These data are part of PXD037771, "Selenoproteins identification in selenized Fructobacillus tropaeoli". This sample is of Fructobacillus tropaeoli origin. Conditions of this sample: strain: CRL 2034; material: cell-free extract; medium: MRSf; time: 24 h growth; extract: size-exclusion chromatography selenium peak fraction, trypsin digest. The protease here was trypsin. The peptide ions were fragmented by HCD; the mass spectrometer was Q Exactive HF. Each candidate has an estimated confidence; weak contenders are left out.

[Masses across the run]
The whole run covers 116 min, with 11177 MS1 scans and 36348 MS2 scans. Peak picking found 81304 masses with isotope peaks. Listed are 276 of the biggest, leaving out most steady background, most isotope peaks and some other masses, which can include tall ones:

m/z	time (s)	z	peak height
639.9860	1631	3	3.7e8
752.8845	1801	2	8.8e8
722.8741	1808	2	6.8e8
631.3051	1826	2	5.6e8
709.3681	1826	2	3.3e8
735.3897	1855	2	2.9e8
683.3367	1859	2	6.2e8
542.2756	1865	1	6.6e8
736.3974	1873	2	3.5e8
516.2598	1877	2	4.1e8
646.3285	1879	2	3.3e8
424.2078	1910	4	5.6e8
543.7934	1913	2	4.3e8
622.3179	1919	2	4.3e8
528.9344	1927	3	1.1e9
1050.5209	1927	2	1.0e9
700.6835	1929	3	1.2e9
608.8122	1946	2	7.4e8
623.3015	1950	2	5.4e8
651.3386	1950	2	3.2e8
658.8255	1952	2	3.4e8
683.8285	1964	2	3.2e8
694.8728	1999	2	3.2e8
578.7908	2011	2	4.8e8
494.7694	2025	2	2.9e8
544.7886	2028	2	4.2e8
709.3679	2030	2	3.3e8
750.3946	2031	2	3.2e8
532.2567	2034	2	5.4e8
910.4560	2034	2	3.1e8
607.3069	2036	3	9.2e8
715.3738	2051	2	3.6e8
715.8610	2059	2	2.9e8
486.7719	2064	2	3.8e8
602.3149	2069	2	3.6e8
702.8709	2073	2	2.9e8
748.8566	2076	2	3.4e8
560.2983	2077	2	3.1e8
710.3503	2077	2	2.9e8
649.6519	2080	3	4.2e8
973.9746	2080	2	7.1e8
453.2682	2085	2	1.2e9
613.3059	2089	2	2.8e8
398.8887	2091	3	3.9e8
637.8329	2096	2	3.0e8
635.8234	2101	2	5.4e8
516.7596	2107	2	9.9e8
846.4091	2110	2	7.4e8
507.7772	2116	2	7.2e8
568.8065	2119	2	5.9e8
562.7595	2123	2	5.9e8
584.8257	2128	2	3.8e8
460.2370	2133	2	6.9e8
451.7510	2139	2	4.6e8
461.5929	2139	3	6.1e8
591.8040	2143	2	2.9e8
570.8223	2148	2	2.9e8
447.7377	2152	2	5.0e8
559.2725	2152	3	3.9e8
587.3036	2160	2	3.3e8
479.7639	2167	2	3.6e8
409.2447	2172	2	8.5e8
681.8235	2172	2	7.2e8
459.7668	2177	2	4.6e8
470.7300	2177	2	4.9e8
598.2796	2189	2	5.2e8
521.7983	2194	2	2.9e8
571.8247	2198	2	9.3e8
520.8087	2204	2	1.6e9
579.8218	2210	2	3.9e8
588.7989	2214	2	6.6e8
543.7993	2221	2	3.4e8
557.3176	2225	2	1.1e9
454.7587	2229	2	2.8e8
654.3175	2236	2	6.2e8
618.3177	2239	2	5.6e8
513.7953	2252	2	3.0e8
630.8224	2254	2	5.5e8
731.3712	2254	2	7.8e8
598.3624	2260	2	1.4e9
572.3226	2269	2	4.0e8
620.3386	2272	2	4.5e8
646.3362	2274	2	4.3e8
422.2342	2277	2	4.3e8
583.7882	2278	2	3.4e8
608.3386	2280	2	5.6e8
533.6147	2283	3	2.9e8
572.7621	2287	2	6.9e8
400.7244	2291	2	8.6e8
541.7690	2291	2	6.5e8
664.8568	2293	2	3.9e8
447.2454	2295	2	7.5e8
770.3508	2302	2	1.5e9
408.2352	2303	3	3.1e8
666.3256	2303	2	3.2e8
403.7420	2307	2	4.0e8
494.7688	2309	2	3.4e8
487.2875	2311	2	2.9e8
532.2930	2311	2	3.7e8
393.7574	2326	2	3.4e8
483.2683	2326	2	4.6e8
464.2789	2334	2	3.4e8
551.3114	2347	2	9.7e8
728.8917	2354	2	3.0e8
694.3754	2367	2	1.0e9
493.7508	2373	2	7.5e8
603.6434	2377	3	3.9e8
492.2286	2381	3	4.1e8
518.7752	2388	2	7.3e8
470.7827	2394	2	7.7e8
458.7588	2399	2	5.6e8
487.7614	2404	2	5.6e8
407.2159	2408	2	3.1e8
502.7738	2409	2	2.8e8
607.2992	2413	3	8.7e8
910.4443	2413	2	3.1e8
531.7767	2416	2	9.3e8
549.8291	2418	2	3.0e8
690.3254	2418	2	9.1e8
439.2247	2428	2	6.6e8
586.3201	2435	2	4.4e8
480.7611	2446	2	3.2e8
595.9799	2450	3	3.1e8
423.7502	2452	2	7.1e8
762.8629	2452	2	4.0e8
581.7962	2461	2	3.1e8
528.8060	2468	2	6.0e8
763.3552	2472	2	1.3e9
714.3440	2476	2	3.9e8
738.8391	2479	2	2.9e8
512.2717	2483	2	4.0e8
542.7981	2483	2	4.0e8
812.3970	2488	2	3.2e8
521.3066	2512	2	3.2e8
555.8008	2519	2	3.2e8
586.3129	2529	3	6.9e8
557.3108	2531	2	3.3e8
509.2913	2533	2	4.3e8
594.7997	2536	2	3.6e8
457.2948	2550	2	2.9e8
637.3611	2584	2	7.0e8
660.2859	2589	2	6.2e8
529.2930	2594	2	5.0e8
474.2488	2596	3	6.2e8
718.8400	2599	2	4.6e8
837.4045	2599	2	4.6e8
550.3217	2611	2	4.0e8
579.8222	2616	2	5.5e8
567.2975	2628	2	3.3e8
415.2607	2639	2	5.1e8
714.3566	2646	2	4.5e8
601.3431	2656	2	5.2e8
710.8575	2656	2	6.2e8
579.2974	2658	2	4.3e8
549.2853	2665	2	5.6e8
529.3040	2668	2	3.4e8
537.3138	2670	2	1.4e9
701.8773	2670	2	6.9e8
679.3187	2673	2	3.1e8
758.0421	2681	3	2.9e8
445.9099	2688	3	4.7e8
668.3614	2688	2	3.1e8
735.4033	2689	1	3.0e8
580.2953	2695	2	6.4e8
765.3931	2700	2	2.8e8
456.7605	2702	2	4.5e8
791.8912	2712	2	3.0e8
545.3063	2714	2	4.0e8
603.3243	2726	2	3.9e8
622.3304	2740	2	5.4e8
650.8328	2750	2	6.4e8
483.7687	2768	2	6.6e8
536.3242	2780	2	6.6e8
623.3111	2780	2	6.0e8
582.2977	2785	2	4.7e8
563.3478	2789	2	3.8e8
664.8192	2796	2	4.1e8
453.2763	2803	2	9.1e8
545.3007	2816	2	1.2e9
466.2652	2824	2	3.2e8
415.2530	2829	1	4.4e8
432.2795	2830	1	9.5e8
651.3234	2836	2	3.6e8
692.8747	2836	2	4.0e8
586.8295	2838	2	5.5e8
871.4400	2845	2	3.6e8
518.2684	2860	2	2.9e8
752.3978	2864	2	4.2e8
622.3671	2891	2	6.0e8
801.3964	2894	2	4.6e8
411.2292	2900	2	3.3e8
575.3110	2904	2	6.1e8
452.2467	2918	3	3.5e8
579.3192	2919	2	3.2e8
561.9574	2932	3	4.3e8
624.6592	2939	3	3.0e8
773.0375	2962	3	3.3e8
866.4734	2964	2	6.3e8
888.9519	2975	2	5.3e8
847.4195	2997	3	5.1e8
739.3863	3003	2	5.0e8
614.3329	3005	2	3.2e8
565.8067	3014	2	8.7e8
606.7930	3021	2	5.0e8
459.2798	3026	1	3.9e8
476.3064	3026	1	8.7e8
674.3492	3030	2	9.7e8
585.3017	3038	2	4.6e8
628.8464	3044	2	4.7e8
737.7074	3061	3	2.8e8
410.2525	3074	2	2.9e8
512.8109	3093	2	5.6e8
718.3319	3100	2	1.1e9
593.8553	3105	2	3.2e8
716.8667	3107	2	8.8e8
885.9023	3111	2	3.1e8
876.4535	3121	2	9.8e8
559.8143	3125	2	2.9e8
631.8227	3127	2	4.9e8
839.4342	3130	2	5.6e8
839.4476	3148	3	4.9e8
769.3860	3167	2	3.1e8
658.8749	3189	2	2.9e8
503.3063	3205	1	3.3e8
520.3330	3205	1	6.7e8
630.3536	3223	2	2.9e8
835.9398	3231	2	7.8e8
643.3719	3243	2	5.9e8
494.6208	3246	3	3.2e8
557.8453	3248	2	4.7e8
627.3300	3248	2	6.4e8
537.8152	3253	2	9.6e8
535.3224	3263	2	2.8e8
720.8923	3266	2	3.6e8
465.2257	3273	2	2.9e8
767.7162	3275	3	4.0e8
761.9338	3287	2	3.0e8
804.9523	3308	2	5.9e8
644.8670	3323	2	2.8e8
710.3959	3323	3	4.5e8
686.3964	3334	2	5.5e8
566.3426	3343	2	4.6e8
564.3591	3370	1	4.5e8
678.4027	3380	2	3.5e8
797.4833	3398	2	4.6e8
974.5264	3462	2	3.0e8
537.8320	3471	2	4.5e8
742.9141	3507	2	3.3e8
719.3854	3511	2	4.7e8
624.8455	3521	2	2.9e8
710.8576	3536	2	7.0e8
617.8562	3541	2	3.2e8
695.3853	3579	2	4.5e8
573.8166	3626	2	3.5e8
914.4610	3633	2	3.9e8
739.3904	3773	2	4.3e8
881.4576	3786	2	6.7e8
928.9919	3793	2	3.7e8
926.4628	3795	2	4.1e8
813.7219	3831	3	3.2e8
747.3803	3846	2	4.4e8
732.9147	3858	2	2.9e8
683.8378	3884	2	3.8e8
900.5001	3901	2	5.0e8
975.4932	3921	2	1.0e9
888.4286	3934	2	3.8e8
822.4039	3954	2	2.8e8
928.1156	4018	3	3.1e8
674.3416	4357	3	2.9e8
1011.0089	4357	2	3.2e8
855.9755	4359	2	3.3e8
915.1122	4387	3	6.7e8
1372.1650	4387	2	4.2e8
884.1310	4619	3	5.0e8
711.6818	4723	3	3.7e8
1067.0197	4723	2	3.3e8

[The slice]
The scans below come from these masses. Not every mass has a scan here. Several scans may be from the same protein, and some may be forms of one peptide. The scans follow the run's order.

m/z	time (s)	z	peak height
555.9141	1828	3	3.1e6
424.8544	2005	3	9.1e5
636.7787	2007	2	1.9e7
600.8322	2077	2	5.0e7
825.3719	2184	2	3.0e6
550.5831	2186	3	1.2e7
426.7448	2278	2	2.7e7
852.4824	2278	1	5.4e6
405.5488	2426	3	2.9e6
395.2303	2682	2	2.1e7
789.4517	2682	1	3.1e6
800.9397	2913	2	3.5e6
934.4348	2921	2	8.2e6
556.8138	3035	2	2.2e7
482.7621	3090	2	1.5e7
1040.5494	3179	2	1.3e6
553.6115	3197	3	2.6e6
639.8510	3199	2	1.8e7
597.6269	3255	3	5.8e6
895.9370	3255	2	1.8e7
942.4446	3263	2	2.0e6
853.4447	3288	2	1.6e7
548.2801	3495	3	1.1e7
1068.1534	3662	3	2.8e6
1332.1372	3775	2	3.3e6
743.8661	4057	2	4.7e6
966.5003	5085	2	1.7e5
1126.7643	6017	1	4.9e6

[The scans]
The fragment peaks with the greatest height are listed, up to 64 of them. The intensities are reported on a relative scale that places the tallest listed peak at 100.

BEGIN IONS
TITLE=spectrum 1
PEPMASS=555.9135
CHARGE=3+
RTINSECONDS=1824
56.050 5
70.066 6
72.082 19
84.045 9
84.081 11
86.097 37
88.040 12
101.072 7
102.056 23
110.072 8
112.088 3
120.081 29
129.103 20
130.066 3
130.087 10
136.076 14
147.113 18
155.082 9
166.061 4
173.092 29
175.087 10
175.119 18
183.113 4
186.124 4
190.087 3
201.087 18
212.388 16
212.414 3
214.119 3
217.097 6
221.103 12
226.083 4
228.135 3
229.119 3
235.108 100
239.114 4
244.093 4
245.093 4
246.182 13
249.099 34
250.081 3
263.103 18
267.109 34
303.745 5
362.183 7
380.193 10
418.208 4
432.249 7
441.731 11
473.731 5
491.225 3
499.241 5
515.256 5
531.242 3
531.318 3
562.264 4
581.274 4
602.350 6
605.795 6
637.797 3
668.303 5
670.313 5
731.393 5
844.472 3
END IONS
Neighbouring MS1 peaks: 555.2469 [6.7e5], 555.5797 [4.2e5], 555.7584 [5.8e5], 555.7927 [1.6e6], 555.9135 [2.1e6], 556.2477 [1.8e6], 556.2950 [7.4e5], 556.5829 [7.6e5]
First choice: DFENVDAGM(+15.99)RPNER - 99%
Source protein: ABC-type quaternary amine transporter (FTRO_0050900, A0A3F3H3T1)
Marked peaks:
235.11 → a2
120.08 → F immonium
102.06 → E immonium
72.08 → V immonium
175.12 → y1
263.10 → b2
88.04 → a1
441.73 → y8-CH4SO++
84.05 → E-H2O immonium
70.07 → P immonium
605.80 → y11-CH4SO++
515.26 → y4
473.73 → y8++
499.24 → y9-CH4SO++
245.09 → b2-H2O
244.09 → int DAG
418.21 → y3
531.24 → y9++
112.09 → R-NH3 immonium
637.80 → y11++
Likely also present: EHIEAVGEVK (2+, m/z 555.79): y1 147.11, y2 246.18, b2 267.11, b3 380.19, y4 432.25, y6 602.35, y7 731.39, y8 844.47

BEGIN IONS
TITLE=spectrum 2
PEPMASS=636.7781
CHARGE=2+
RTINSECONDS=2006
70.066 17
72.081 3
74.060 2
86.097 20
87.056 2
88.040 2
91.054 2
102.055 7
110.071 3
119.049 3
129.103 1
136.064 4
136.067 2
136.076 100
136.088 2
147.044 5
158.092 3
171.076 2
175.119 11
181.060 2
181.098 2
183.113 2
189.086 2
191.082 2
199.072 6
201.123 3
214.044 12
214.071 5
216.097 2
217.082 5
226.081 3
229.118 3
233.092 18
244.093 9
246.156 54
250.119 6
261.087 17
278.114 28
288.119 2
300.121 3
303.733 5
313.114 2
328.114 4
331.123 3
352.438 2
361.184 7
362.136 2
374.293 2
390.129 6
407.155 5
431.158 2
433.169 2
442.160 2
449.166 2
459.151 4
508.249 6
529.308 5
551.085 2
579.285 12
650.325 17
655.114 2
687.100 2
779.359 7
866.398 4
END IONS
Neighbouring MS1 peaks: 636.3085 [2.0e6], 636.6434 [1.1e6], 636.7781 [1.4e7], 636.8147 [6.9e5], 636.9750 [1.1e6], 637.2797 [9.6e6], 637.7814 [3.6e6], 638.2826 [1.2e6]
First choice: YNESEAAFDAR - 99%
Source protein: ABC-type quaternary amine transporter (FTRO_0050900, A0A3F3H3T1)
Marked peaks:
136.08 → Y immonium
246.16 → y2
278.11 → b2
650.33 → y6
261.09 → b2-NH3
579.29 → y5
175.12 → y1
244.09 → int NE
102.06 → E immonium
779.36 → y7
361.18 → y3
199.07 → int ES-H2O
508.25 → y4
250.12 → a2
390.13 → b3-NH3
407.16 → b3
217.08 → int ES
866.40 → y8
226.08 → int NE-H2O
331.12 → int NES
158.09 → y1-NH3
288.12 → int SEA
87.06 → N immonium
88.04 → D immonium
216.10 → int NE-CO
189.09 → int ES-CO
313.11 → int NES-H2O

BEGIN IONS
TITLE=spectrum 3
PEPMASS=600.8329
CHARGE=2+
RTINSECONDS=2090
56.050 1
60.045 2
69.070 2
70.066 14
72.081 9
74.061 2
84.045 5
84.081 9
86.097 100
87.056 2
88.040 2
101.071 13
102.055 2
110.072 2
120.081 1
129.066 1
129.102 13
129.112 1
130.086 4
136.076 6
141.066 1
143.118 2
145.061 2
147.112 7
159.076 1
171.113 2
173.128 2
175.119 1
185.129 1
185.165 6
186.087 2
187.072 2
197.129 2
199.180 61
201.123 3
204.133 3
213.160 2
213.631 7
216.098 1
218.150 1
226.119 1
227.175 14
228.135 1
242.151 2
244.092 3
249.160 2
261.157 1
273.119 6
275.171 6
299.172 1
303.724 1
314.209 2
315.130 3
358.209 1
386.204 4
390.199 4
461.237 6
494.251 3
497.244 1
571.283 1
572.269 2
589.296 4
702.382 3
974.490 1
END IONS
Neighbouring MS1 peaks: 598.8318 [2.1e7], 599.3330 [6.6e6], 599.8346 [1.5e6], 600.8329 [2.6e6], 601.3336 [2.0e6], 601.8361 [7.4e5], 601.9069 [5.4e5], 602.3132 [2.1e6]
First choice: LISGQLQADAGK - 99%
Source protein: ABC-type quaternary amine transporter (FTRO_0050900, A0A3F3H3T1)
Marked peaks:
86.10 → L/I immonium
199.18 → a2
227.18 → b2
101.07 → Q immonium
129.10 → y1-H2O
84.08 → K-NH3 immonium
147.11 → y1
461.24 → y5
275.17 → y3
273.12 → int SGQ
84.05 → Q-NH3 immonium
390.20 → y4
589.30 → y6
130.09 → y1-NH3
386.20 → int ISGQ
315.13 → int QAD
244.09 → int DAG
702.38 → y7
201.12 → int IS
204.13 → y2
572.27 → y6-NH3
186.09 → int GQ
145.06 → int SG
60.05 → S immonium
242.15 → int QL
88.04 → D immonium
314.21 → b3
173.13 → int IS-CO
187.07 → int AD
974.49 → y10
129.07 → int AG
159.08 → int AD-CO
571.28 → y6-H2O
299.17 → int GQL

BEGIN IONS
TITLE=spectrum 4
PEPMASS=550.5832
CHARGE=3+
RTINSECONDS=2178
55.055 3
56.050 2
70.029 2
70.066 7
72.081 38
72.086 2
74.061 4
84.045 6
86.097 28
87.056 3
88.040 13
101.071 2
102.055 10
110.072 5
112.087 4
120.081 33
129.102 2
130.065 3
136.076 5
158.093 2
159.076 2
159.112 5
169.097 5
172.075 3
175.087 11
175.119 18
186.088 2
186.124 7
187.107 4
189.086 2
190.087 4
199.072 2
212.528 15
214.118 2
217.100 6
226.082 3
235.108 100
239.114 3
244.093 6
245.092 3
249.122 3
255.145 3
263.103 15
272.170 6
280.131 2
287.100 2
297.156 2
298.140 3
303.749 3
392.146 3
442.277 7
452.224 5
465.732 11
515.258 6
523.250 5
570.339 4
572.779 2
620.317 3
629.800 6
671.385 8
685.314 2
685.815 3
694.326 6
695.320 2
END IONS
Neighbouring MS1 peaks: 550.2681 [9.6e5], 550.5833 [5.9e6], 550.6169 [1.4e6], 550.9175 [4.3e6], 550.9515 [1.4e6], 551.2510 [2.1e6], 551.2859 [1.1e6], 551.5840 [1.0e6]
Against scan 1, this peptide measures about 15.99 Da lighter. Recurring here: that scan's b2, y1 and y4. Shifted by that mass, divided by the ion's charge: scan 1's y8++ to 465.73, y9++ to 523.25, y11++ to 629.80.
First choice: DFENVDAGMRPNER - 99%
Source protein: ABC-type quaternary amine transporter (FTRO_0050900, A0A3F3H3T1)
Marked peaks:
235.11 → a2
72.08 → V immonium
120.08 → F immonium
175.12 → y1
263.10 → b2
88.04 → a1
465.73 → y8++
102.06 → E immonium
70.07 → P immonium
186.12 → int NV-CO
629.80 → y11++
694.33 → y12++
84.05 → E-H2O immonium
244.09 → int EN
515.26 → y4
523.25 → y9++
112.09 → R-NH3 immonium
87.06 → N immonium
245.09 → b2-H2O
226.08 → int EN-H2O
392.15 → b3
685.82 → y12-NH3++
572.78 → y10++
685.31 → y12-H2O++
158.09 → y1-NH3
214.12 → int NV

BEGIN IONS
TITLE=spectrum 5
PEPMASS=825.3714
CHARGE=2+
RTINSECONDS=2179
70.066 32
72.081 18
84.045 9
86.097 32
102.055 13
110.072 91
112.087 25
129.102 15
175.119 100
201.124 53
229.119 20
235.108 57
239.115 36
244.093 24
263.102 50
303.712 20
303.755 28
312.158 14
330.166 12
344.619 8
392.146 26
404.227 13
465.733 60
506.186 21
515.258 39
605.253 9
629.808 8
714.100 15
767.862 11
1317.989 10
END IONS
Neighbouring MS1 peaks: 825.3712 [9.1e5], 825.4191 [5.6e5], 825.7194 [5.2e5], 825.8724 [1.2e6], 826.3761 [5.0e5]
The same neutral mass as scan 4, at another charge and at about the same time. Shared peaks include that scan's b2, b3, y1, y4, y8++ and y11++.
First choice: DFENVDAGMRPNER - 99%
Source protein: ABC-type quaternary amine transporter (FTRO_0050900, A0A3F3H3T1)
Marked peaks:
175.12 → y1
465.73 → y8++
235.11 → a2
263.10 → b2
515.26 → y4
70.07 → P immonium
392.15 → b3
112.09 → R-NH3 immonium
244.09 → int EN
506.19 → b4
72.08 → V immonium
102.06 → E immonium
767.86 → y13++
84.05 → E-H2O immonium
605.25 → b5
629.81 → y11++

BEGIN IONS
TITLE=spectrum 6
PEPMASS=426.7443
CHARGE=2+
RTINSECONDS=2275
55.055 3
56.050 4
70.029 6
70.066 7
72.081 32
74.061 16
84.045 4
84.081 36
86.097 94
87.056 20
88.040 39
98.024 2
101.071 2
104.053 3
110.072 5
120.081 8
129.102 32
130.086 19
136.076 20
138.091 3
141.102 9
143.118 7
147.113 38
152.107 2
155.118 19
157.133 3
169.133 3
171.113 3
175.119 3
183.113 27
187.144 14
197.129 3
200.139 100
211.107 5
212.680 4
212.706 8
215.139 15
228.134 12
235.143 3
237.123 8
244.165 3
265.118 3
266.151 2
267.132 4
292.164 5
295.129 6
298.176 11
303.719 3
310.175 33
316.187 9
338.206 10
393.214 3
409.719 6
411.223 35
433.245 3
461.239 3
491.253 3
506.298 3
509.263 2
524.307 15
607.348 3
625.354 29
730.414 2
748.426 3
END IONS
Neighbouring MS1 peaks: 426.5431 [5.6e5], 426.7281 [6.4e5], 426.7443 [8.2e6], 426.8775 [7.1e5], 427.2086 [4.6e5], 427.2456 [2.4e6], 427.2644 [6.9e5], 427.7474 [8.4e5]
First choice: NLTLTYK - 99%
Source protein: Dipeptide/oligopeptide/nickel ABC transporter permease (FTRO_0080160, A0A3F3H2W5)
Marked peaks:
200.14 → a2
86.10 → L/I immonium
147.11 → y1
84.08 → K-NH3 immonium
411.22 → y3
310.18 → y2
129.10 → y1-H2O
625.35 → y5
87.06 → a1
136.08 → Y immonium
130.09 → y1-NH3
74.06 → T immonium
524.31 → y4
215.14 → int LT
187.14 → int LT-CO
228.13 → b2
298.18 → int TLT-H2O
316.19 → int TLT
237.12 → int TY-CO
292.16 → y2-H2O
211.11 → b2-NH3
607.35 → y5-H2O
393.21 → y3-H2O
197.13 → int LT-H2O
506.30 → y4-H2O
265.12 → int TY

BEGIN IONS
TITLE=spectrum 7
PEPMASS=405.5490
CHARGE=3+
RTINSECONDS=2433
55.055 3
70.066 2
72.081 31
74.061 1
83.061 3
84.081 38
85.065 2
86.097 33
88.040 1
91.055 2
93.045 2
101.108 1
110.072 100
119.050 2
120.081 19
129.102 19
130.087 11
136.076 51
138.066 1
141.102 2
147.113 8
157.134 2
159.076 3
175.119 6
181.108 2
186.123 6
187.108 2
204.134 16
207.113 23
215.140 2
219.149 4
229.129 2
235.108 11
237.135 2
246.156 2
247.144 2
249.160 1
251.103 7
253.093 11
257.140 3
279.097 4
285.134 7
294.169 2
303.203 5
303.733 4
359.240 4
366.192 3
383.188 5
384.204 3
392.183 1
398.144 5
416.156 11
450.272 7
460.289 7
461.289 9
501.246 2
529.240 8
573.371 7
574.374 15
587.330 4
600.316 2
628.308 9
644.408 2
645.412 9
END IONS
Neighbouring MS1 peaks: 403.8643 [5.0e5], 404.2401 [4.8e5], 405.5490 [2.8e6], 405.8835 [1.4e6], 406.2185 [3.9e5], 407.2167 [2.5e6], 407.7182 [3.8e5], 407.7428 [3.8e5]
First choice: HDYLVHFVGK - 99%
Source protein: ABC-type quaternary amine transporter (FTRO_0050900, A0A3F3H3T1)
Marked peaks:
110.07 → H immonium
136.08 → Y immonium
84.08 → K-NH3 immonium
86.10 → L/I immonium
72.08 → V immonium
129.10 → y1-H2O
120.08 → F immonium
204.13 → y2
416.16 → b3
253.09 → b2
130.09 → y1-NH3
628.31 → b5
529.24 → b4
147.11 → y1
450.27 → y4
251.10 → int DY-CO
285.13 → int HF
186.12 → y2-H2O
383.19 → b6++
398.14 → b3-H2O
303.20 → y3
587.33 → y5
219.15 → int FV-CO
279.10 → int DY
384.20 → int VHF
257.14 → int HF-CO
501.25 → a4
600.32 → a5
237.14 → int VH
187.11 → y2-NH3
294.17 → y5++
247.14 → int FV
88.04 → D immonium
392.18 → int DYL
74.06 → y1++
101.11 → K immonium
Likely also present: YALTLAR (2+, m/z 404.24): y1 175.12, b2 235.11, y2 246.16, y3 359.24, y4 460.29, y5 573.37, y6 644.41

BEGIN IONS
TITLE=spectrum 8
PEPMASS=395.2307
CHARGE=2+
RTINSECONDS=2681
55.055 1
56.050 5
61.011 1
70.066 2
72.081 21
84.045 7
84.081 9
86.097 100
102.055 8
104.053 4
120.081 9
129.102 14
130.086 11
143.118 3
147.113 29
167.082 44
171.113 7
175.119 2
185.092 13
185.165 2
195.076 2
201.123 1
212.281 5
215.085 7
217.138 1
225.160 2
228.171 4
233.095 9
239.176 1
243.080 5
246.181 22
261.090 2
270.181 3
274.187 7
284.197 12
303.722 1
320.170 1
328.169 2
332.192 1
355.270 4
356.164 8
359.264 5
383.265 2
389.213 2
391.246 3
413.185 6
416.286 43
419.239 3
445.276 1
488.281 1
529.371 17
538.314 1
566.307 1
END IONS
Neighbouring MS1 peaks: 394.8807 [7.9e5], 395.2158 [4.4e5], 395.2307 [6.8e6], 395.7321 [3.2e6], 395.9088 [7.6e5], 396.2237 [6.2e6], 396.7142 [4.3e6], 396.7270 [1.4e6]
First choice: EMLGLVK - 99%
Source protein: ABC-type quaternary amine transporter (FTRO_0050900, A0A3F3H3T1)
Marked peaks:
86.10 → L/I immonium
416.29 → y4
147.11 → y1
246.18 → y2
72.08 → V immonium
529.37 → y5
129.10 → y1-H2O
284.20 → int LGL
130.09 → y1-NH3
84.08 → K-NH3 immonium
233.10 → a2
102.06 → a1
356.16 → b3-H2O
171.11 → int LG
84.05 → E-H2O immonium
413.19 → b4-H2O
359.26 → y3
243.08 → b2-H2O
104.05 → M immonium
228.17 → y2-H2O
270.18 → int GLV
143.12 → int LG-CO
383.27 → int LGLV
261.09 → b2
Likely also present: RYVFEVDVR (3+, m/z 394.88): y1 175.12, y2 274.19, b2 320.17, y3 389.21, b3 419.24, y4 488.28, b4 566.31

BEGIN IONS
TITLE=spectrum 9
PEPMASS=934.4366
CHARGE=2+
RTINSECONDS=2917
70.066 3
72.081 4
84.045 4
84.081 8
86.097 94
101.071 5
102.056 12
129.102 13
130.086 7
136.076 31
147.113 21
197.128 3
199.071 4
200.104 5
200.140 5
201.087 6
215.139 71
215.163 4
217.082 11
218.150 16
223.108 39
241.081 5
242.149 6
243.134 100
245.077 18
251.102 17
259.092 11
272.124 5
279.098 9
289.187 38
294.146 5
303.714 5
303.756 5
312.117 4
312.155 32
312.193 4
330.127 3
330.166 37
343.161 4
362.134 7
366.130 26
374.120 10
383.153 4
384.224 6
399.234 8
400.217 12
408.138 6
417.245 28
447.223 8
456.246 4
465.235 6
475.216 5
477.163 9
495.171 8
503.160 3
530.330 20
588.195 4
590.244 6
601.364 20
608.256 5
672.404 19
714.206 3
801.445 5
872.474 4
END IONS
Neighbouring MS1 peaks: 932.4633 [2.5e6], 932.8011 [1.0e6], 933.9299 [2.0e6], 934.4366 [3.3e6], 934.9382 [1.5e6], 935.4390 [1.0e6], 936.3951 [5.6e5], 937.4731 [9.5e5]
First choice: LESYDEEEAEAALQAAK selected as M+1 - 99%
Source protein: ABC-type quaternary amine transporter (FTRO_0050900, A0A3F3H3T1)
Marked peaks:
243.13 → b2
86.10 → L/I immonium
215.14 → a2
223.11 → int SY-CO
289.19 → y3
330.17 → b3
312.16 → b3-H2O
136.08 → Y immonium
417.25 → y4
366.13 → int SYD
147.11 → y1
530.33 → y5
601.36 → y6
672.40 → y7
245.08 → int DE
251.10 → int SY
218.15 → y2
129.10 → y1-H2O
400.22 → y4-NH3
102.06 → E immonium
217.08 → int ES
259.09 → int EE
374.12 → int DEE
279.10 → int YD
495.17 → int ESYD
399.23 → y4-H2O
84.08 → K-NH3 immonium
130.09 → y1-NH3
242.15 → int LQ
408.14 → int YDE
590.24 → b5-H2O
201.09 → int EA
384.22 → int AALQ
241.08 → int EE-H2O
608.26 → b5
801.45 → y8
475.22 → b4-H2O
101.07 → Q immonium
200.10 → int QA
272.12 → int AEA
200.14 → y2-H2O
199.07 → int ES-H2O
312.12 → int EEA-H2O
84.05 → E-H2O immonium
343.16 → int AEAA
330.13 → int EEA
503.16 → int DEEE

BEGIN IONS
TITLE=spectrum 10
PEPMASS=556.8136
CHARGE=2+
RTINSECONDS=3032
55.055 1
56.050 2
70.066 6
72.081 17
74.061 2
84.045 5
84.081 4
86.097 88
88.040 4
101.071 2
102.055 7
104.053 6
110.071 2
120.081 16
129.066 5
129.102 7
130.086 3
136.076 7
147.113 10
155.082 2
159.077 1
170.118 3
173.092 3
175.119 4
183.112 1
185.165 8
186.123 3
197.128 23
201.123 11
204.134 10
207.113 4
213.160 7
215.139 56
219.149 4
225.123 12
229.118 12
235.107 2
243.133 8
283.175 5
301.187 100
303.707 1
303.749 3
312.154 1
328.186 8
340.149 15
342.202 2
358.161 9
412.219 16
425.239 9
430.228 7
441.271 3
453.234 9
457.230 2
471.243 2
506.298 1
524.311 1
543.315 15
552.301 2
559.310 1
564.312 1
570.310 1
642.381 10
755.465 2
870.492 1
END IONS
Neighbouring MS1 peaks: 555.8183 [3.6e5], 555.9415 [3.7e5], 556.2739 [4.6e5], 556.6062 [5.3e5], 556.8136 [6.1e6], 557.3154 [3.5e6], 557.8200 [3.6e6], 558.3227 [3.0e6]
First choice: EIDLVLEPGK - 99%
Source protein: ABC-type quaternary amine transporter (FTRO_0050900, A0A3F3H3T1)
Marked peaks:
301.19 → y3
86.10 → L/I immonium
215.14 → a2
72.08 → V immonium
412.22 → y4-H2O
340.15 → b3-H2O
543.32 → y5
225.12 → b2-H2O
229.12 → int ID
201.12 → int ID-CO
642.38 → y6
204.13 → y2
147.11 → y1
453.23 → b4-H2O
358.16 → b3
243.13 → b2
185.17 → int LV-CO
328.19 → int DLV
430.23 → y4
213.16 → int LV
129.10 → y1-H2O
102.06 → a1
70.07 → P immonium
84.05 → E-H2O immonium
283.18 → y3-H2O
84.08 → K-NH3 immonium
88.04 → D immonium
186.12 → y2-H2O
130.09 → y1-NH3
441.27 → int IDLV
342.20 → int IDL
471.24 → b4
552.30 → b5-H2O
755.47 → y7
155.08 → int PG
870.49 → y8
570.31 → b5

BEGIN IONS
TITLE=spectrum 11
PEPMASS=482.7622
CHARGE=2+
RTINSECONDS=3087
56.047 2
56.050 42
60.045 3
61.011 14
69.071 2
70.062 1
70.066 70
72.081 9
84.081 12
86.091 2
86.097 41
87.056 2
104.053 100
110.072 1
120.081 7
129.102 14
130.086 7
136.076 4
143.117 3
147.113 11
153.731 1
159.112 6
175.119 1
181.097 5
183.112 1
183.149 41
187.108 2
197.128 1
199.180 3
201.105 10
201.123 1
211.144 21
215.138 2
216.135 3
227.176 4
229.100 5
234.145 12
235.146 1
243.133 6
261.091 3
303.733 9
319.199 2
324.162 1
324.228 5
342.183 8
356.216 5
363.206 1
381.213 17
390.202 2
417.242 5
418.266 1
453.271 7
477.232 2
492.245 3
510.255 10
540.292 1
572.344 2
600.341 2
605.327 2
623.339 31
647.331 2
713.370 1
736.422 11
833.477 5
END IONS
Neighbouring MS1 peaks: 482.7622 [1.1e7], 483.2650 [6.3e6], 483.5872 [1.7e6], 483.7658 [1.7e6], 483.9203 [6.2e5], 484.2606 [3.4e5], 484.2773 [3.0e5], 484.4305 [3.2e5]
First choice: MPILEFSK - 99%
Source protein: ABC-type quaternary amine transporter (FTRO_0050900, A0A3F3H3T1)
Marked peaks:
104.05 → M immonium
70.07 → P immonium
183.15 → int PI-CO
86.10 → L/I immonium
623.34 → y5
211.14 → int PI
381.21 → y3
129.10 → y1-H2O
84.08 → K-NH3 immonium
234.15 → y2
736.42 → y6
147.11 → y1
510.26 → y4
201.11 → a2
342.18 → b3
120.08 → F immonium
453.27 → int PILE
130.09 → y1-NH3
243.13 → int LE
356.22 → int ILE
417.24 → y7++
833.48 → y7
324.23 → int PIL
229.10 → b2
227.18 → int IL
199.18 → int IL-CO
216.14 → y2-H2O
492.25 → y4-H2O
60.05 → S immonium
600.34 → int PILEF
390.20 → int LEF
215.14 → int LE-CO
477.23 → int LEFS
605.33 → y5-H2O
363.21 → y3-H2O
713.37 → b6-H2O
235.15 → y2 iso1

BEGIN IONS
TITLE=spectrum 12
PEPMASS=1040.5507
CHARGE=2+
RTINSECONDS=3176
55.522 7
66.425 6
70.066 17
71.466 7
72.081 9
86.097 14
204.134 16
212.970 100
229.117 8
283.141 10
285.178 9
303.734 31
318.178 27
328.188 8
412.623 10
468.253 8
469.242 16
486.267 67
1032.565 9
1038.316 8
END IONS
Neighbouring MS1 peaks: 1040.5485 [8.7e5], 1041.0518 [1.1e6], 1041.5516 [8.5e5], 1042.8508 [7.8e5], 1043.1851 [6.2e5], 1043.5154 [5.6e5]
First choice: VEVVLRPEDLDLTDPANGK - 90%
Source protein: ABC-type quaternary amine transporter (FTRO_0050900, A0A3F3H3T1)
Marked peaks:
486.27 → y5
318.18 → y3
70.07 → P immonium
469.24 → y5-NH3
204.13 → y2
86.10 → L/I immonium
283.14 → int PAN
72.08 → V immonium
229.12 → b2
328.19 → b3

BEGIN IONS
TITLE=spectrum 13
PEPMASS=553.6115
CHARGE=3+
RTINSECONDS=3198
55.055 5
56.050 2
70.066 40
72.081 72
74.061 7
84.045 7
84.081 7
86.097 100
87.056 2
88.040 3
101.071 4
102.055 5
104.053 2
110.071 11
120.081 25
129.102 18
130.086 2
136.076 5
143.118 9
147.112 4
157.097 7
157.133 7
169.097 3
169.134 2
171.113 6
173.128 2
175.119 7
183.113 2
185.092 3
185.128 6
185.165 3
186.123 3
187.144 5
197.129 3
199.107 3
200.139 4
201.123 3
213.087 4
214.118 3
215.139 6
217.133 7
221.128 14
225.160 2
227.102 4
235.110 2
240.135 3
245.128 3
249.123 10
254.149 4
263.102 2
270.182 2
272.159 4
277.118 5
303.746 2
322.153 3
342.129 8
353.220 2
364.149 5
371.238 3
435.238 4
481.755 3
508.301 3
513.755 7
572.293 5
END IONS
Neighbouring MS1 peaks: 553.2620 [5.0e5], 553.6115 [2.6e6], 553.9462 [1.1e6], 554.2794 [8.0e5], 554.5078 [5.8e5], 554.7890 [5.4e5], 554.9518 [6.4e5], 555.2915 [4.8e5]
First choice: VGLTFDPEDIHIM(+15.99)R - 99%
Source protein: ABC-type quaternary amine transporter (FTRO_0050900, A0A3F3H3T1)
Marked peaks:
86.10 → L/I immonium
72.08 → V immonium
70.07 → P immonium
120.08 → F immonium
129.10 → a2
221.13 → int TF-CO
110.07 → H immonium
249.12 → int TF
143.12 → int GL-CO
342.13 → int DPE
175.12 → y1
157.10 → b2
84.05 → E-H2O immonium
513.76 → y8++
74.06 → T immonium
215.14 → int LT
171.11 → int GL
364.15 → int TFD
187.14 → int LT-CO
102.06 → E immonium
572.29 → y4
254.15 → int GLT-H2O
272.16 → int GLT
227.10 → int PE
213.09 → int DP
435.24 → y3
508.30 → y4-CH4SO
481.76 → y8-CH4SO++
197.13 → int LT-H2O
322.15 → y2
199.11 → int PE-CO
371.24 → y3-CH4SO
88.04 → D immonium
185.09 → int DP-CO
270.18 → b3
263.10 → int FD
104.05 → M immonium
353.22 → b4-H2O

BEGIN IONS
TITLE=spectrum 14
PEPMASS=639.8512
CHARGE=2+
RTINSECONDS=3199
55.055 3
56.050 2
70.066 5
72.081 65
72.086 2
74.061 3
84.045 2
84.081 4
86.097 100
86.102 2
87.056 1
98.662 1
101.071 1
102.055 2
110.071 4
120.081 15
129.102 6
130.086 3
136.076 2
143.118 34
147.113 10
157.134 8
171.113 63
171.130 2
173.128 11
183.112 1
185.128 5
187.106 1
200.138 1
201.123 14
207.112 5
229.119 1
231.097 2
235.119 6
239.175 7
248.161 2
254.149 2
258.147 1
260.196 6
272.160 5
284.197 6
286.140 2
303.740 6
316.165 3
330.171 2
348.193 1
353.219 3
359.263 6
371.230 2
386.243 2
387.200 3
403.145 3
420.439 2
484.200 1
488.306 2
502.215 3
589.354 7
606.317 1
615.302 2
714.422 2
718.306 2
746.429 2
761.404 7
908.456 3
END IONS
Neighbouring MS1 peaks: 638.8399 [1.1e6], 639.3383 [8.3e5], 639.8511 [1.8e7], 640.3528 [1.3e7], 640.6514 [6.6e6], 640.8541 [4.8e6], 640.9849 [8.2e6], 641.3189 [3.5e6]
First choice: VALSFGDTEVLK - 99%
Source protein: ABC-type quaternary amine transporter (FTRO_0050900, A0A3F3H3T1)
Marked peaks:
86.10 → L/I immonium
72.08 → V immonium
171.11 → b2
143.12 → a2
120.08 → F immonium
201.12 → int LS
173.13 → int LS-CO
147.11 → y1
157.13 → int AL-CO
589.35 → y5
761.40 → y7
359.26 → y3
129.10 → y1-H2O
284.20 → b3
260.20 → y2
185.13 → int AL
272.16 → int ALS
84.08 → K-NH3 immonium
353.22 → b4-H2O
130.09 → y1-NH3
403.15 → int GDTE
74.06 → T immonium
488.31 → y4
254.15 → int ALS-H2O
371.23 → b4
102.06 → E immonium
84.05 → E-H2O immonium
231.10 → int TE
183.11 → int LS-H2O
229.12 → int EV
348.19 → int LSF

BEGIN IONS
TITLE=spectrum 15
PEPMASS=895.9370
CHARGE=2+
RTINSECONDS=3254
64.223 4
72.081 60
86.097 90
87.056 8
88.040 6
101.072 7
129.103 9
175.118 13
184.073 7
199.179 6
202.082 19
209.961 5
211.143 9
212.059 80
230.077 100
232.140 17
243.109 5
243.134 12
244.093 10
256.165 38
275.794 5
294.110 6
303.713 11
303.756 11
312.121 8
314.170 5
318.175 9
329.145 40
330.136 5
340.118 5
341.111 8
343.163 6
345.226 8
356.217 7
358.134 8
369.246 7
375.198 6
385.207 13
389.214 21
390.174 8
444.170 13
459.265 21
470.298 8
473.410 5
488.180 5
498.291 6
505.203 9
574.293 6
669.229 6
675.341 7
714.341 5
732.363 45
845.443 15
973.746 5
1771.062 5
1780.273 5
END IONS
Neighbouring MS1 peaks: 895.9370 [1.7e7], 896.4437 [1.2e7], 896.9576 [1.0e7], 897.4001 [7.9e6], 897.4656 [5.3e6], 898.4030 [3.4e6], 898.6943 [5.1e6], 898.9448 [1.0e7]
First choice: NDVDQNFILGTDNLGR - 99%
Source protein: Dipeptide/oligopeptide/nickel ABC transporter permease (FTRO_0080160, A0A3F3H2W5)
Marked peaks:
230.08 → b2
86.10 → L/I immonium
72.08 → V immonium
732.36 → y7
329.15 → b3
459.27 → y4
202.08 → a2
232.14 → y2
845.44 → y8
444.17 → b4
175.12 → y1
244.09 → int DQ
505.20 → int DQNF
358.13 → int DQN
87.06 → a1
390.17 → int QNF
312.12 → b3-NH3
345.23 → y3
675.34 → y6
101.07 → Q immonium
343.16 → int VDQ
574.29 → y5
88.04 → D immonium
243.11 → int QN
714.34 → y7-H2O

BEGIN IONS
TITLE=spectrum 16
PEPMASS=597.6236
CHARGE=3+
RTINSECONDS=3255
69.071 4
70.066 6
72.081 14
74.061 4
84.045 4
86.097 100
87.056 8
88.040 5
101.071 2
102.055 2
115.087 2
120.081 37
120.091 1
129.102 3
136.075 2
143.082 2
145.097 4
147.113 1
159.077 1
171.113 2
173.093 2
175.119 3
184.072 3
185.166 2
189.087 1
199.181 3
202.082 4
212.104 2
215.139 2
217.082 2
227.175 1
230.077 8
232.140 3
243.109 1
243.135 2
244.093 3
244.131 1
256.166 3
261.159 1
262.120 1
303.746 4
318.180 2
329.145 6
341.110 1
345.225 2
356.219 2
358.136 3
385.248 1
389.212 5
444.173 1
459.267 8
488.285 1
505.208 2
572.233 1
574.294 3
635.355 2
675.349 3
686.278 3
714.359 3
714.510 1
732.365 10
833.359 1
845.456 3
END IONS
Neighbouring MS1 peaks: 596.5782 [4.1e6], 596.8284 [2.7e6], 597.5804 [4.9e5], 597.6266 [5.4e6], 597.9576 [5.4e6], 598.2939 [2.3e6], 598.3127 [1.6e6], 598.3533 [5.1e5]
Same neutral mass as scan 15, in a different charge state and at about the same time. The peaks in common include that scan's y1, y2, y3, y4, y5, y6, y7 and y8.
First choice: NDVDQNFILGTDNLGR - 90%
Source protein: Dipeptide/oligopeptide/nickel ABC transporter permease (FTRO_0080160, A0A3F3H2W5)
Marked peaks:
86.10 → L/I immonium
120.08 → F immonium
72.08 → V immonium
732.37 → y7
459.27 → y4
87.06 → a1
230.08 → b2
329.15 → b3
88.04 → D immonium
74.06 → T immonium
202.08 → a2
84.05 → Q-NH3 immonium
175.12 → y1
686.28 → b6
845.46 → y8
199.18 → int IL-CO
574.29 → y5
244.09 → int DQ
358.14 → int DQN
714.36 → y7-H2O
232.14 → y2
675.35 → y6
217.08 → int TD
505.21 → int DQNF
101.07 → Q immonium
345.23 → y3
171.11 → int LG
488.29 → int NFIL
243.11 → int QN
227.18 → int IL
262.12 → int NF
159.08 → int GT
385.25 → int ILGT
261.16 → int FI
444.17 → b4
189.09 → int TD-CO
572.23 → b5

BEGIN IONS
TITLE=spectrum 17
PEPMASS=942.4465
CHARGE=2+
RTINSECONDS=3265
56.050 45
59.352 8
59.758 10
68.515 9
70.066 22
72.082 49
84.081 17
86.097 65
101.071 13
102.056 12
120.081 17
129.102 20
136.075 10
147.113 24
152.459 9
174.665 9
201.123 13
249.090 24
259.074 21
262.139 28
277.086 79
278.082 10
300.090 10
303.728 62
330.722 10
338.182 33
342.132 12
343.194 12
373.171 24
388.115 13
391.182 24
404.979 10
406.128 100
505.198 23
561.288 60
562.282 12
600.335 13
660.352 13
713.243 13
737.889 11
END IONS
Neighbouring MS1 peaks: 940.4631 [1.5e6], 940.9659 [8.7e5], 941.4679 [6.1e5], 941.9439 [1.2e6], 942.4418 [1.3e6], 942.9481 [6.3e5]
First choice: M(+15.99)EEVQNEFSLVGIEDK selected as M+1 - 98%
Source protein: Dipeptide/oligopeptide/nickel ABC transporter permease (FTRO_0080160, A0A3F3H2W5)
Marked peaks:
406.13 → b3
277.09 → b2
86.10 → L/I immonium
561.29 → y5
72.08 → V immonium
262.14 → y2
147.11 → y1
373.17 → y3-H2O
391.18 → y3
249.09 → a2
505.20 → b4
259.07 → b2-H2O
129.10 → y1-H2O
120.08 → F immonium
84.08 → K-NH3 immonium
388.12 → b3-H2O
660.35 → y6
201.12 → int SL
101.07 → Q immonium
102.06 → E immonium
342.13 → b3-CH4SO

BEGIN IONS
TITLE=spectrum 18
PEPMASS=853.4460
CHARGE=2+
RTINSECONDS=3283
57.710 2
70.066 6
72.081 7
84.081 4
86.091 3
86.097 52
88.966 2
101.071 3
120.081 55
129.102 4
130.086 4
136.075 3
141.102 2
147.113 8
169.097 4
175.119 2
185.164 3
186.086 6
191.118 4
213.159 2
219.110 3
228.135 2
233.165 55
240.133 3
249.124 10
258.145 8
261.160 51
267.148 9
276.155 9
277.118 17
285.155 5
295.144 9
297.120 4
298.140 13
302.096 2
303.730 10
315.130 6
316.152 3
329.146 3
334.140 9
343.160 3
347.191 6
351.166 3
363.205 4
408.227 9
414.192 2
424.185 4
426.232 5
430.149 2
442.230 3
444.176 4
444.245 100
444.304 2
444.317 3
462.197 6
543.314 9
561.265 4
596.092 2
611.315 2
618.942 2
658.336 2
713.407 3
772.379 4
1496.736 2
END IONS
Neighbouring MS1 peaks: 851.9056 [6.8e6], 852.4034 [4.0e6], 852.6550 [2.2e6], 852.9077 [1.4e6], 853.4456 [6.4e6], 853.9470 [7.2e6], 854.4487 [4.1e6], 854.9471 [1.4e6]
First choice: IFFEGQVINDVPAEK - 99%
Source protein: ABC-type quaternary amine transporter (FTRO_0050900, A0A3F3H3T1)
Marked peaks:
444.25 → y4
120.08 → F immonium
233.17 → a2
86.10 → L/I immonium
261.16 → b2
277.12 → int FE
298.14 → int PAE
249.12 → int FE-CO
408.23 → b3
543.31 → y5
276.16 → y2
267.15 → int FF-CO
334.14 → int FEG
295.14 → int FF
147.11 → y1
258.15 → y2-H2O
72.08 → V immonium
462.20 → int FEGQ
186.09 → int GQ
315.13 → int EGQ
347.19 → y3
70.07 → P immonium
285.16 → int GQV
426.23 → y4-H2O
772.38 → y7
297.12 → int EGQ-H2O
169.10 → int PA
84.08 → K-NH3 immonium
129.10 → y1-H2O
130.09 → y1-NH3
424.19 → int FFE
101.07 → Q immonium
343.16 → int IND
329.15 → int NDV
442.23 → int VIND
185.16 → int VI-CO
213.16 → int VI
228.14 → int QV
658.34 → y6
141.10 → int PA-CO

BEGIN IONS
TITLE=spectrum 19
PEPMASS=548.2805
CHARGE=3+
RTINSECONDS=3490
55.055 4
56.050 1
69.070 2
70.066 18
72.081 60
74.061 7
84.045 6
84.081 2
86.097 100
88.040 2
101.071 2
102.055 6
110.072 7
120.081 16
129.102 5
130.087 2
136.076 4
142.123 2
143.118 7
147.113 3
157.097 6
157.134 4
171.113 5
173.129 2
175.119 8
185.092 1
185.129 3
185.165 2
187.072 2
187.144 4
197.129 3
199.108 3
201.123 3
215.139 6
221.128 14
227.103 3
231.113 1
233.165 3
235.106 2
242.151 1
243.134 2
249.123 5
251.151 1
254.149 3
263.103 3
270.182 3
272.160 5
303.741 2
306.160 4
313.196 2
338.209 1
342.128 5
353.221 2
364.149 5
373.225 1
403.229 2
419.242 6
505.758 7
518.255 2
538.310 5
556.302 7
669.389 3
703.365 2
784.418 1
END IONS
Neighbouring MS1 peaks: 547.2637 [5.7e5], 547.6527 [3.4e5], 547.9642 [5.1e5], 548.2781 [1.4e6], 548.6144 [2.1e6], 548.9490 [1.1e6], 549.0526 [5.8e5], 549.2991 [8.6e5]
Against scan 13, the neutral mass is about 15.99 Da lighter. The peaks in common include scan 13's b2, b3 and y1. Moved by the same mass, divided by the ion's charge: scan 13's y2 to 306.16, y3 to 419.24, y4 to 556.30, y8++ to 505.76.
First choice: VGLTFDPEDIHIMR - 99%
Source protein: ABC-type quaternary amine transporter (FTRO_0050900, A0A3F3H3T1)
Marked peaks:
86.10 → L/I immonium
72.08 → V immonium
70.07 → P immonium
120.08 → F immonium
221.13 → int TF-CO
175.12 → y1
74.06 → T immonium
110.07 → H immonium
556.30 → y4
505.76 → y8++
143.12 → int GL-CO
84.05 → E-H2O immonium
157.10 → b2
215.14 → int LT
102.06 → E immonium
419.24 → y3
249.12 → int TF
129.10 → a2
171.11 → int GL
364.15 → int TFD
272.16 → int GLT
342.13 → int DPE
187.14 → int LT-CO
306.16 → y2
254.15 → int GLT-H2O
227.10 → int PE
270.18 → b3
263.10 → int FD
199.11 → int PE-CO
669.39 → y5
197.13 → int LT-H2O
235.11 → int FD-CO
88.04 → D immonium
353.22 → b4-H2O
231.11 → int TF-H2O
784.42 → y6
251.15 → int IH

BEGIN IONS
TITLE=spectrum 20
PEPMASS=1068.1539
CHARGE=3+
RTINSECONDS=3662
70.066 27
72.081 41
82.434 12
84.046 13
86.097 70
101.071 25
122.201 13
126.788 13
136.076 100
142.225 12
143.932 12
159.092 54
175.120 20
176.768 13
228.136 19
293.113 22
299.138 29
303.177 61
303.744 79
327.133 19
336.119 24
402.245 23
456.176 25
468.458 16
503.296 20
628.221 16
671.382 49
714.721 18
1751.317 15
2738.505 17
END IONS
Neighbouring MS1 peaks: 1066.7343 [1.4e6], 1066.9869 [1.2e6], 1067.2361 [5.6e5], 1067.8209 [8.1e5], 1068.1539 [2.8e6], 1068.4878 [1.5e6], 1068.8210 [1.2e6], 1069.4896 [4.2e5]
First choice: GDYYEITAVDDDMNTWQVQATNPATVGAR selected as M+1 - 85%
Source protein: ABC-type quaternary amine transporter (FTRO_0050900, A0A3F3H3T1)
Marked peaks:
136.08 → Y immonium
86.10 → L/I immonium
303.18 → y3
159.09 → W immonium
671.38 → y7
72.08 → V immonium
299.14 → int YY-CO
70.07 → P immonium
456.18 → int YYE
101.07 → Q immonium
336.12 → b3
402.25 → y4
293.11 → int YE
503.30 → y5
175.12 → y1
327.13 → int YY
228.14 → int QV
628.22 → b5
84.05 → E-H2O immonium

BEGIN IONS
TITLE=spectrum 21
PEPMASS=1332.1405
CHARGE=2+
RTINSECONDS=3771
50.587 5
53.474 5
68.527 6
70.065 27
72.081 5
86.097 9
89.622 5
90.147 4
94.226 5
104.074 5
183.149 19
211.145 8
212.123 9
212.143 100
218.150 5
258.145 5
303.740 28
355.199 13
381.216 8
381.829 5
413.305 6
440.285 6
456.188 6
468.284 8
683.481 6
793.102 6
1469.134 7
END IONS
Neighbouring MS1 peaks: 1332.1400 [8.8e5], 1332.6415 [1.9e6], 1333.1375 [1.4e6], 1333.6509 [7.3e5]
First choice: SGLPIPGWDGNMTTPGATESVDVYAK - 60%
Source protein: Dipeptide/oligopeptide/nickel ABC transporter permease (FTRO_0080160, A0A3F3H2W5), if the peptide is right
Marked peaks:
70.07 → P immonium
355.20 → b4
86.10 → L/I immonium
381.22 → y3
468.28 → b5
456.19 → int PGWD
218.15 → y2
258.15 → b3
72.08 → V immonium

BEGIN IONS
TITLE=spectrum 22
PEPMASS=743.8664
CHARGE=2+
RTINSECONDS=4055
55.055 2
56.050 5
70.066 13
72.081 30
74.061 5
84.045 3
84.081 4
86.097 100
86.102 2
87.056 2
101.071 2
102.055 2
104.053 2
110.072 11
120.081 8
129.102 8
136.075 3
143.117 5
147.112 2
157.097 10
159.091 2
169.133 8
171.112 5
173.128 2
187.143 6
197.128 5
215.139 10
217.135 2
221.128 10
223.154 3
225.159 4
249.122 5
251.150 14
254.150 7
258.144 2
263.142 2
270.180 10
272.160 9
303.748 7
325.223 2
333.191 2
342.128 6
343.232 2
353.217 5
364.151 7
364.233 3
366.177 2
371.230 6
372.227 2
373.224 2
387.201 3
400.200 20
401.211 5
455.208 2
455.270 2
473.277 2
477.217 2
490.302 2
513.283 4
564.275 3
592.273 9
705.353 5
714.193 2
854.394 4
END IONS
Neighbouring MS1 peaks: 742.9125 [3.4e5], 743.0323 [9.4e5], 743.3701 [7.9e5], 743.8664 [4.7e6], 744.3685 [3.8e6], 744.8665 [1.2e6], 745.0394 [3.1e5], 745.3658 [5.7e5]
Against scan 19, this peptide measures about 156.10 Da lighter. The peaks in common include that scan's b2 and b3. Shifted by that mass: scan 19's y3 to 263.14 (y2 here), y4 to 400.20 (y3 here), y5 to 513.28 (y4 here).
First choice: VGLTFDPEDIHIM - 99%
Source protein: ABC-type quaternary amine transporter (FTRO_0050900, A0A3F3H3T1)
Marked peaks:
86.10 → L/I immonium
72.08 → V immonium
400.20 → y3
251.15 → int IH
70.07 → P immonium
110.07 → H immonium
157.10 → b2
270.18 → b3
221.13 → int TF-CO
215.14 → int LT
592.27 → int PEDIH
272.16 → int GLT
120.08 → F immonium
129.10 → a2
254.15 → int GLT-H2O
364.15 → int TFD
187.14 → int LT-CO
371.23 → b4
342.13 → int DPE
353.22 → b4-H2O
197.13 → int LT-H2O
705.35 → int PEDIHI
74.06 → T immonium
143.12 → int GL-CO
171.11 → int GL
249.12 → int TF
513.28 → y4
854.39 → y7
84.05 → E-H2O immonium
223.15 → int IH-CO
364.23 → int IHI
263.14 → y2
366.18 → int DIH
343.23 → a4
102.06 → E immonium
104.05 → M immonium

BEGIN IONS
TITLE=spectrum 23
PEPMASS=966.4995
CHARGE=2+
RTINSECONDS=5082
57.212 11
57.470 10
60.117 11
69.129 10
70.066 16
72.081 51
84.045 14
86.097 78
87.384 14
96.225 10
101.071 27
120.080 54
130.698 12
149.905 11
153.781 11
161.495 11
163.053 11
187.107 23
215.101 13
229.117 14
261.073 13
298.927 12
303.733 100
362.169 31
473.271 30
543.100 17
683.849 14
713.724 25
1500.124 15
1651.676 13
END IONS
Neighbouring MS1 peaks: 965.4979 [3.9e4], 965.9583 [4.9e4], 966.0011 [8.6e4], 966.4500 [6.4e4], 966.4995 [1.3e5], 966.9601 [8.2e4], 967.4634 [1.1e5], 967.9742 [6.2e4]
First choice: no peptide assigned

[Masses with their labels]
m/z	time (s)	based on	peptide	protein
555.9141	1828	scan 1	DFENVDAGM(+15.99)RPNER	ABC-type quaternary amine transporter (A0A3F3H3T1)
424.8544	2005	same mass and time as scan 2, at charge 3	YNESEAAFDAR	ABC-type quaternary amine transporter (A0A3F3H3T1)
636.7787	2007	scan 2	YNESEAAFDAR	ABC-type quaternary amine transporter (A0A3F3H3T1)
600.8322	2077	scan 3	LISGQLQADAGK	ABC-type quaternary amine transporter (A0A3F3H3T1)
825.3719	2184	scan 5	DFENVDAGMRPNER	ABC-type quaternary amine transporter (A0A3F3H3T1)
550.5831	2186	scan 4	DFENVDAGMRPNER	ABC-type quaternary amine transporter (A0A3F3H3T1)
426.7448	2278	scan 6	NLTLTYK	Dipeptide/oligopeptide/nickel ABC transporter permease (A0A3F3H2W5)
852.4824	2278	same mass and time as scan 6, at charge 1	NLTLTYK	Dipeptide/oligopeptide/nickel ABC transporter permease (A0A3F3H2W5)
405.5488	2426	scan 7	HDYLVHFVGK	ABC-type quaternary amine transporter (A0A3F3H3T1)
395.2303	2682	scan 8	EMLGLVK	ABC-type quaternary amine transporter (A0A3F3H3T1)
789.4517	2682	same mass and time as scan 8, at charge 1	EMLGLVK	ABC-type quaternary amine transporter (A0A3F3H3T1)
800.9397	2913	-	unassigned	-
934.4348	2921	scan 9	LESYDEEEAEAALQAAK selected as M+1	ABC-type quaternary amine transporter (A0A3F3H3T1)
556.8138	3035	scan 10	EIDLVLEPGK	ABC-type quaternary amine transporter (A0A3F3H3T1)
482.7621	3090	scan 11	MPILEFSK	ABC-type quaternary amine transporter (A0A3F3H3T1)
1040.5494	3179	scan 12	VEVVLRPEDLDLTDPANGK	ABC-type quaternary amine transporter (A0A3F3H3T1)
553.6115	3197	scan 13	VGLTFDPEDIHIM(+15.99)R	ABC-type quaternary amine transporter (A0A3F3H3T1)
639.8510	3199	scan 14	VALSFGDTEVLK	ABC-type quaternary amine transporter (A0A3F3H3T1)
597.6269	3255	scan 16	NDVDQNFILGTDNLGR	Dipeptide/oligopeptide/nickel ABC transporter permease (A0A3F3H2W5)
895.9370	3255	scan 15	NDVDQNFILGTDNLGR	Dipeptide/oligopeptide/nickel ABC transporter permease (A0A3F3H2W5)
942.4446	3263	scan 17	M(+15.99)EEVQNEFSLVGIEDK selected as M+1	Dipeptide/oligopeptide/nickel ABC transporter permease (A0A3F3H2W5)
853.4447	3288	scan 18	IFFEGQVINDVPAEK	ABC-type quaternary amine transporter (A0A3F3H3T1)
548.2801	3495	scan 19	VGLTFDPEDIHIMR	ABC-type quaternary amine transporter (A0A3F3H3T1)
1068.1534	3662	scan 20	GDYYEITAVDDDMNTWQVQATNPATVGAR selected as M+1	ABC-type quaternary amine transporter (A0A3F3H3T1)
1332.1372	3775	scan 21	SGLPIPGWDGNMTTPGATESVDVYAK (uncertain)	Dipeptide/oligopeptide/nickel ABC transporter permease (A0A3F3H2W5), if the peptide is right
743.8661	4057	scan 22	VGLTFDPEDIHIM	ABC-type quaternary amine transporter (A0A3F3H3T1)
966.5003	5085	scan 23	unassigned	-
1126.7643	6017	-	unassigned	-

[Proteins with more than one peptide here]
- Scans 1, 2, 3, 4, 5, 7, 8, 9, 10, 11, 12, 13, 14, 18, 19, 20 and 22: 14 peptides of ABC-type quaternary amine transporter (FTRO_0050900, A0A3F3H3T1). These scans cover residues 5-34, 52-78, 120-126, 250-292 and 304-374 of its 384 residues.
- Scans 6, 15, 16 and 17: 3 peptides of Dipeptide/oligopeptide/nickel ABC transporter permease (FTRO_0080160, A0A3F3H2W5). These scans cover residues 1-16, 112-127 and 221-227 of its 340 residues. Scan 21 may belong here too.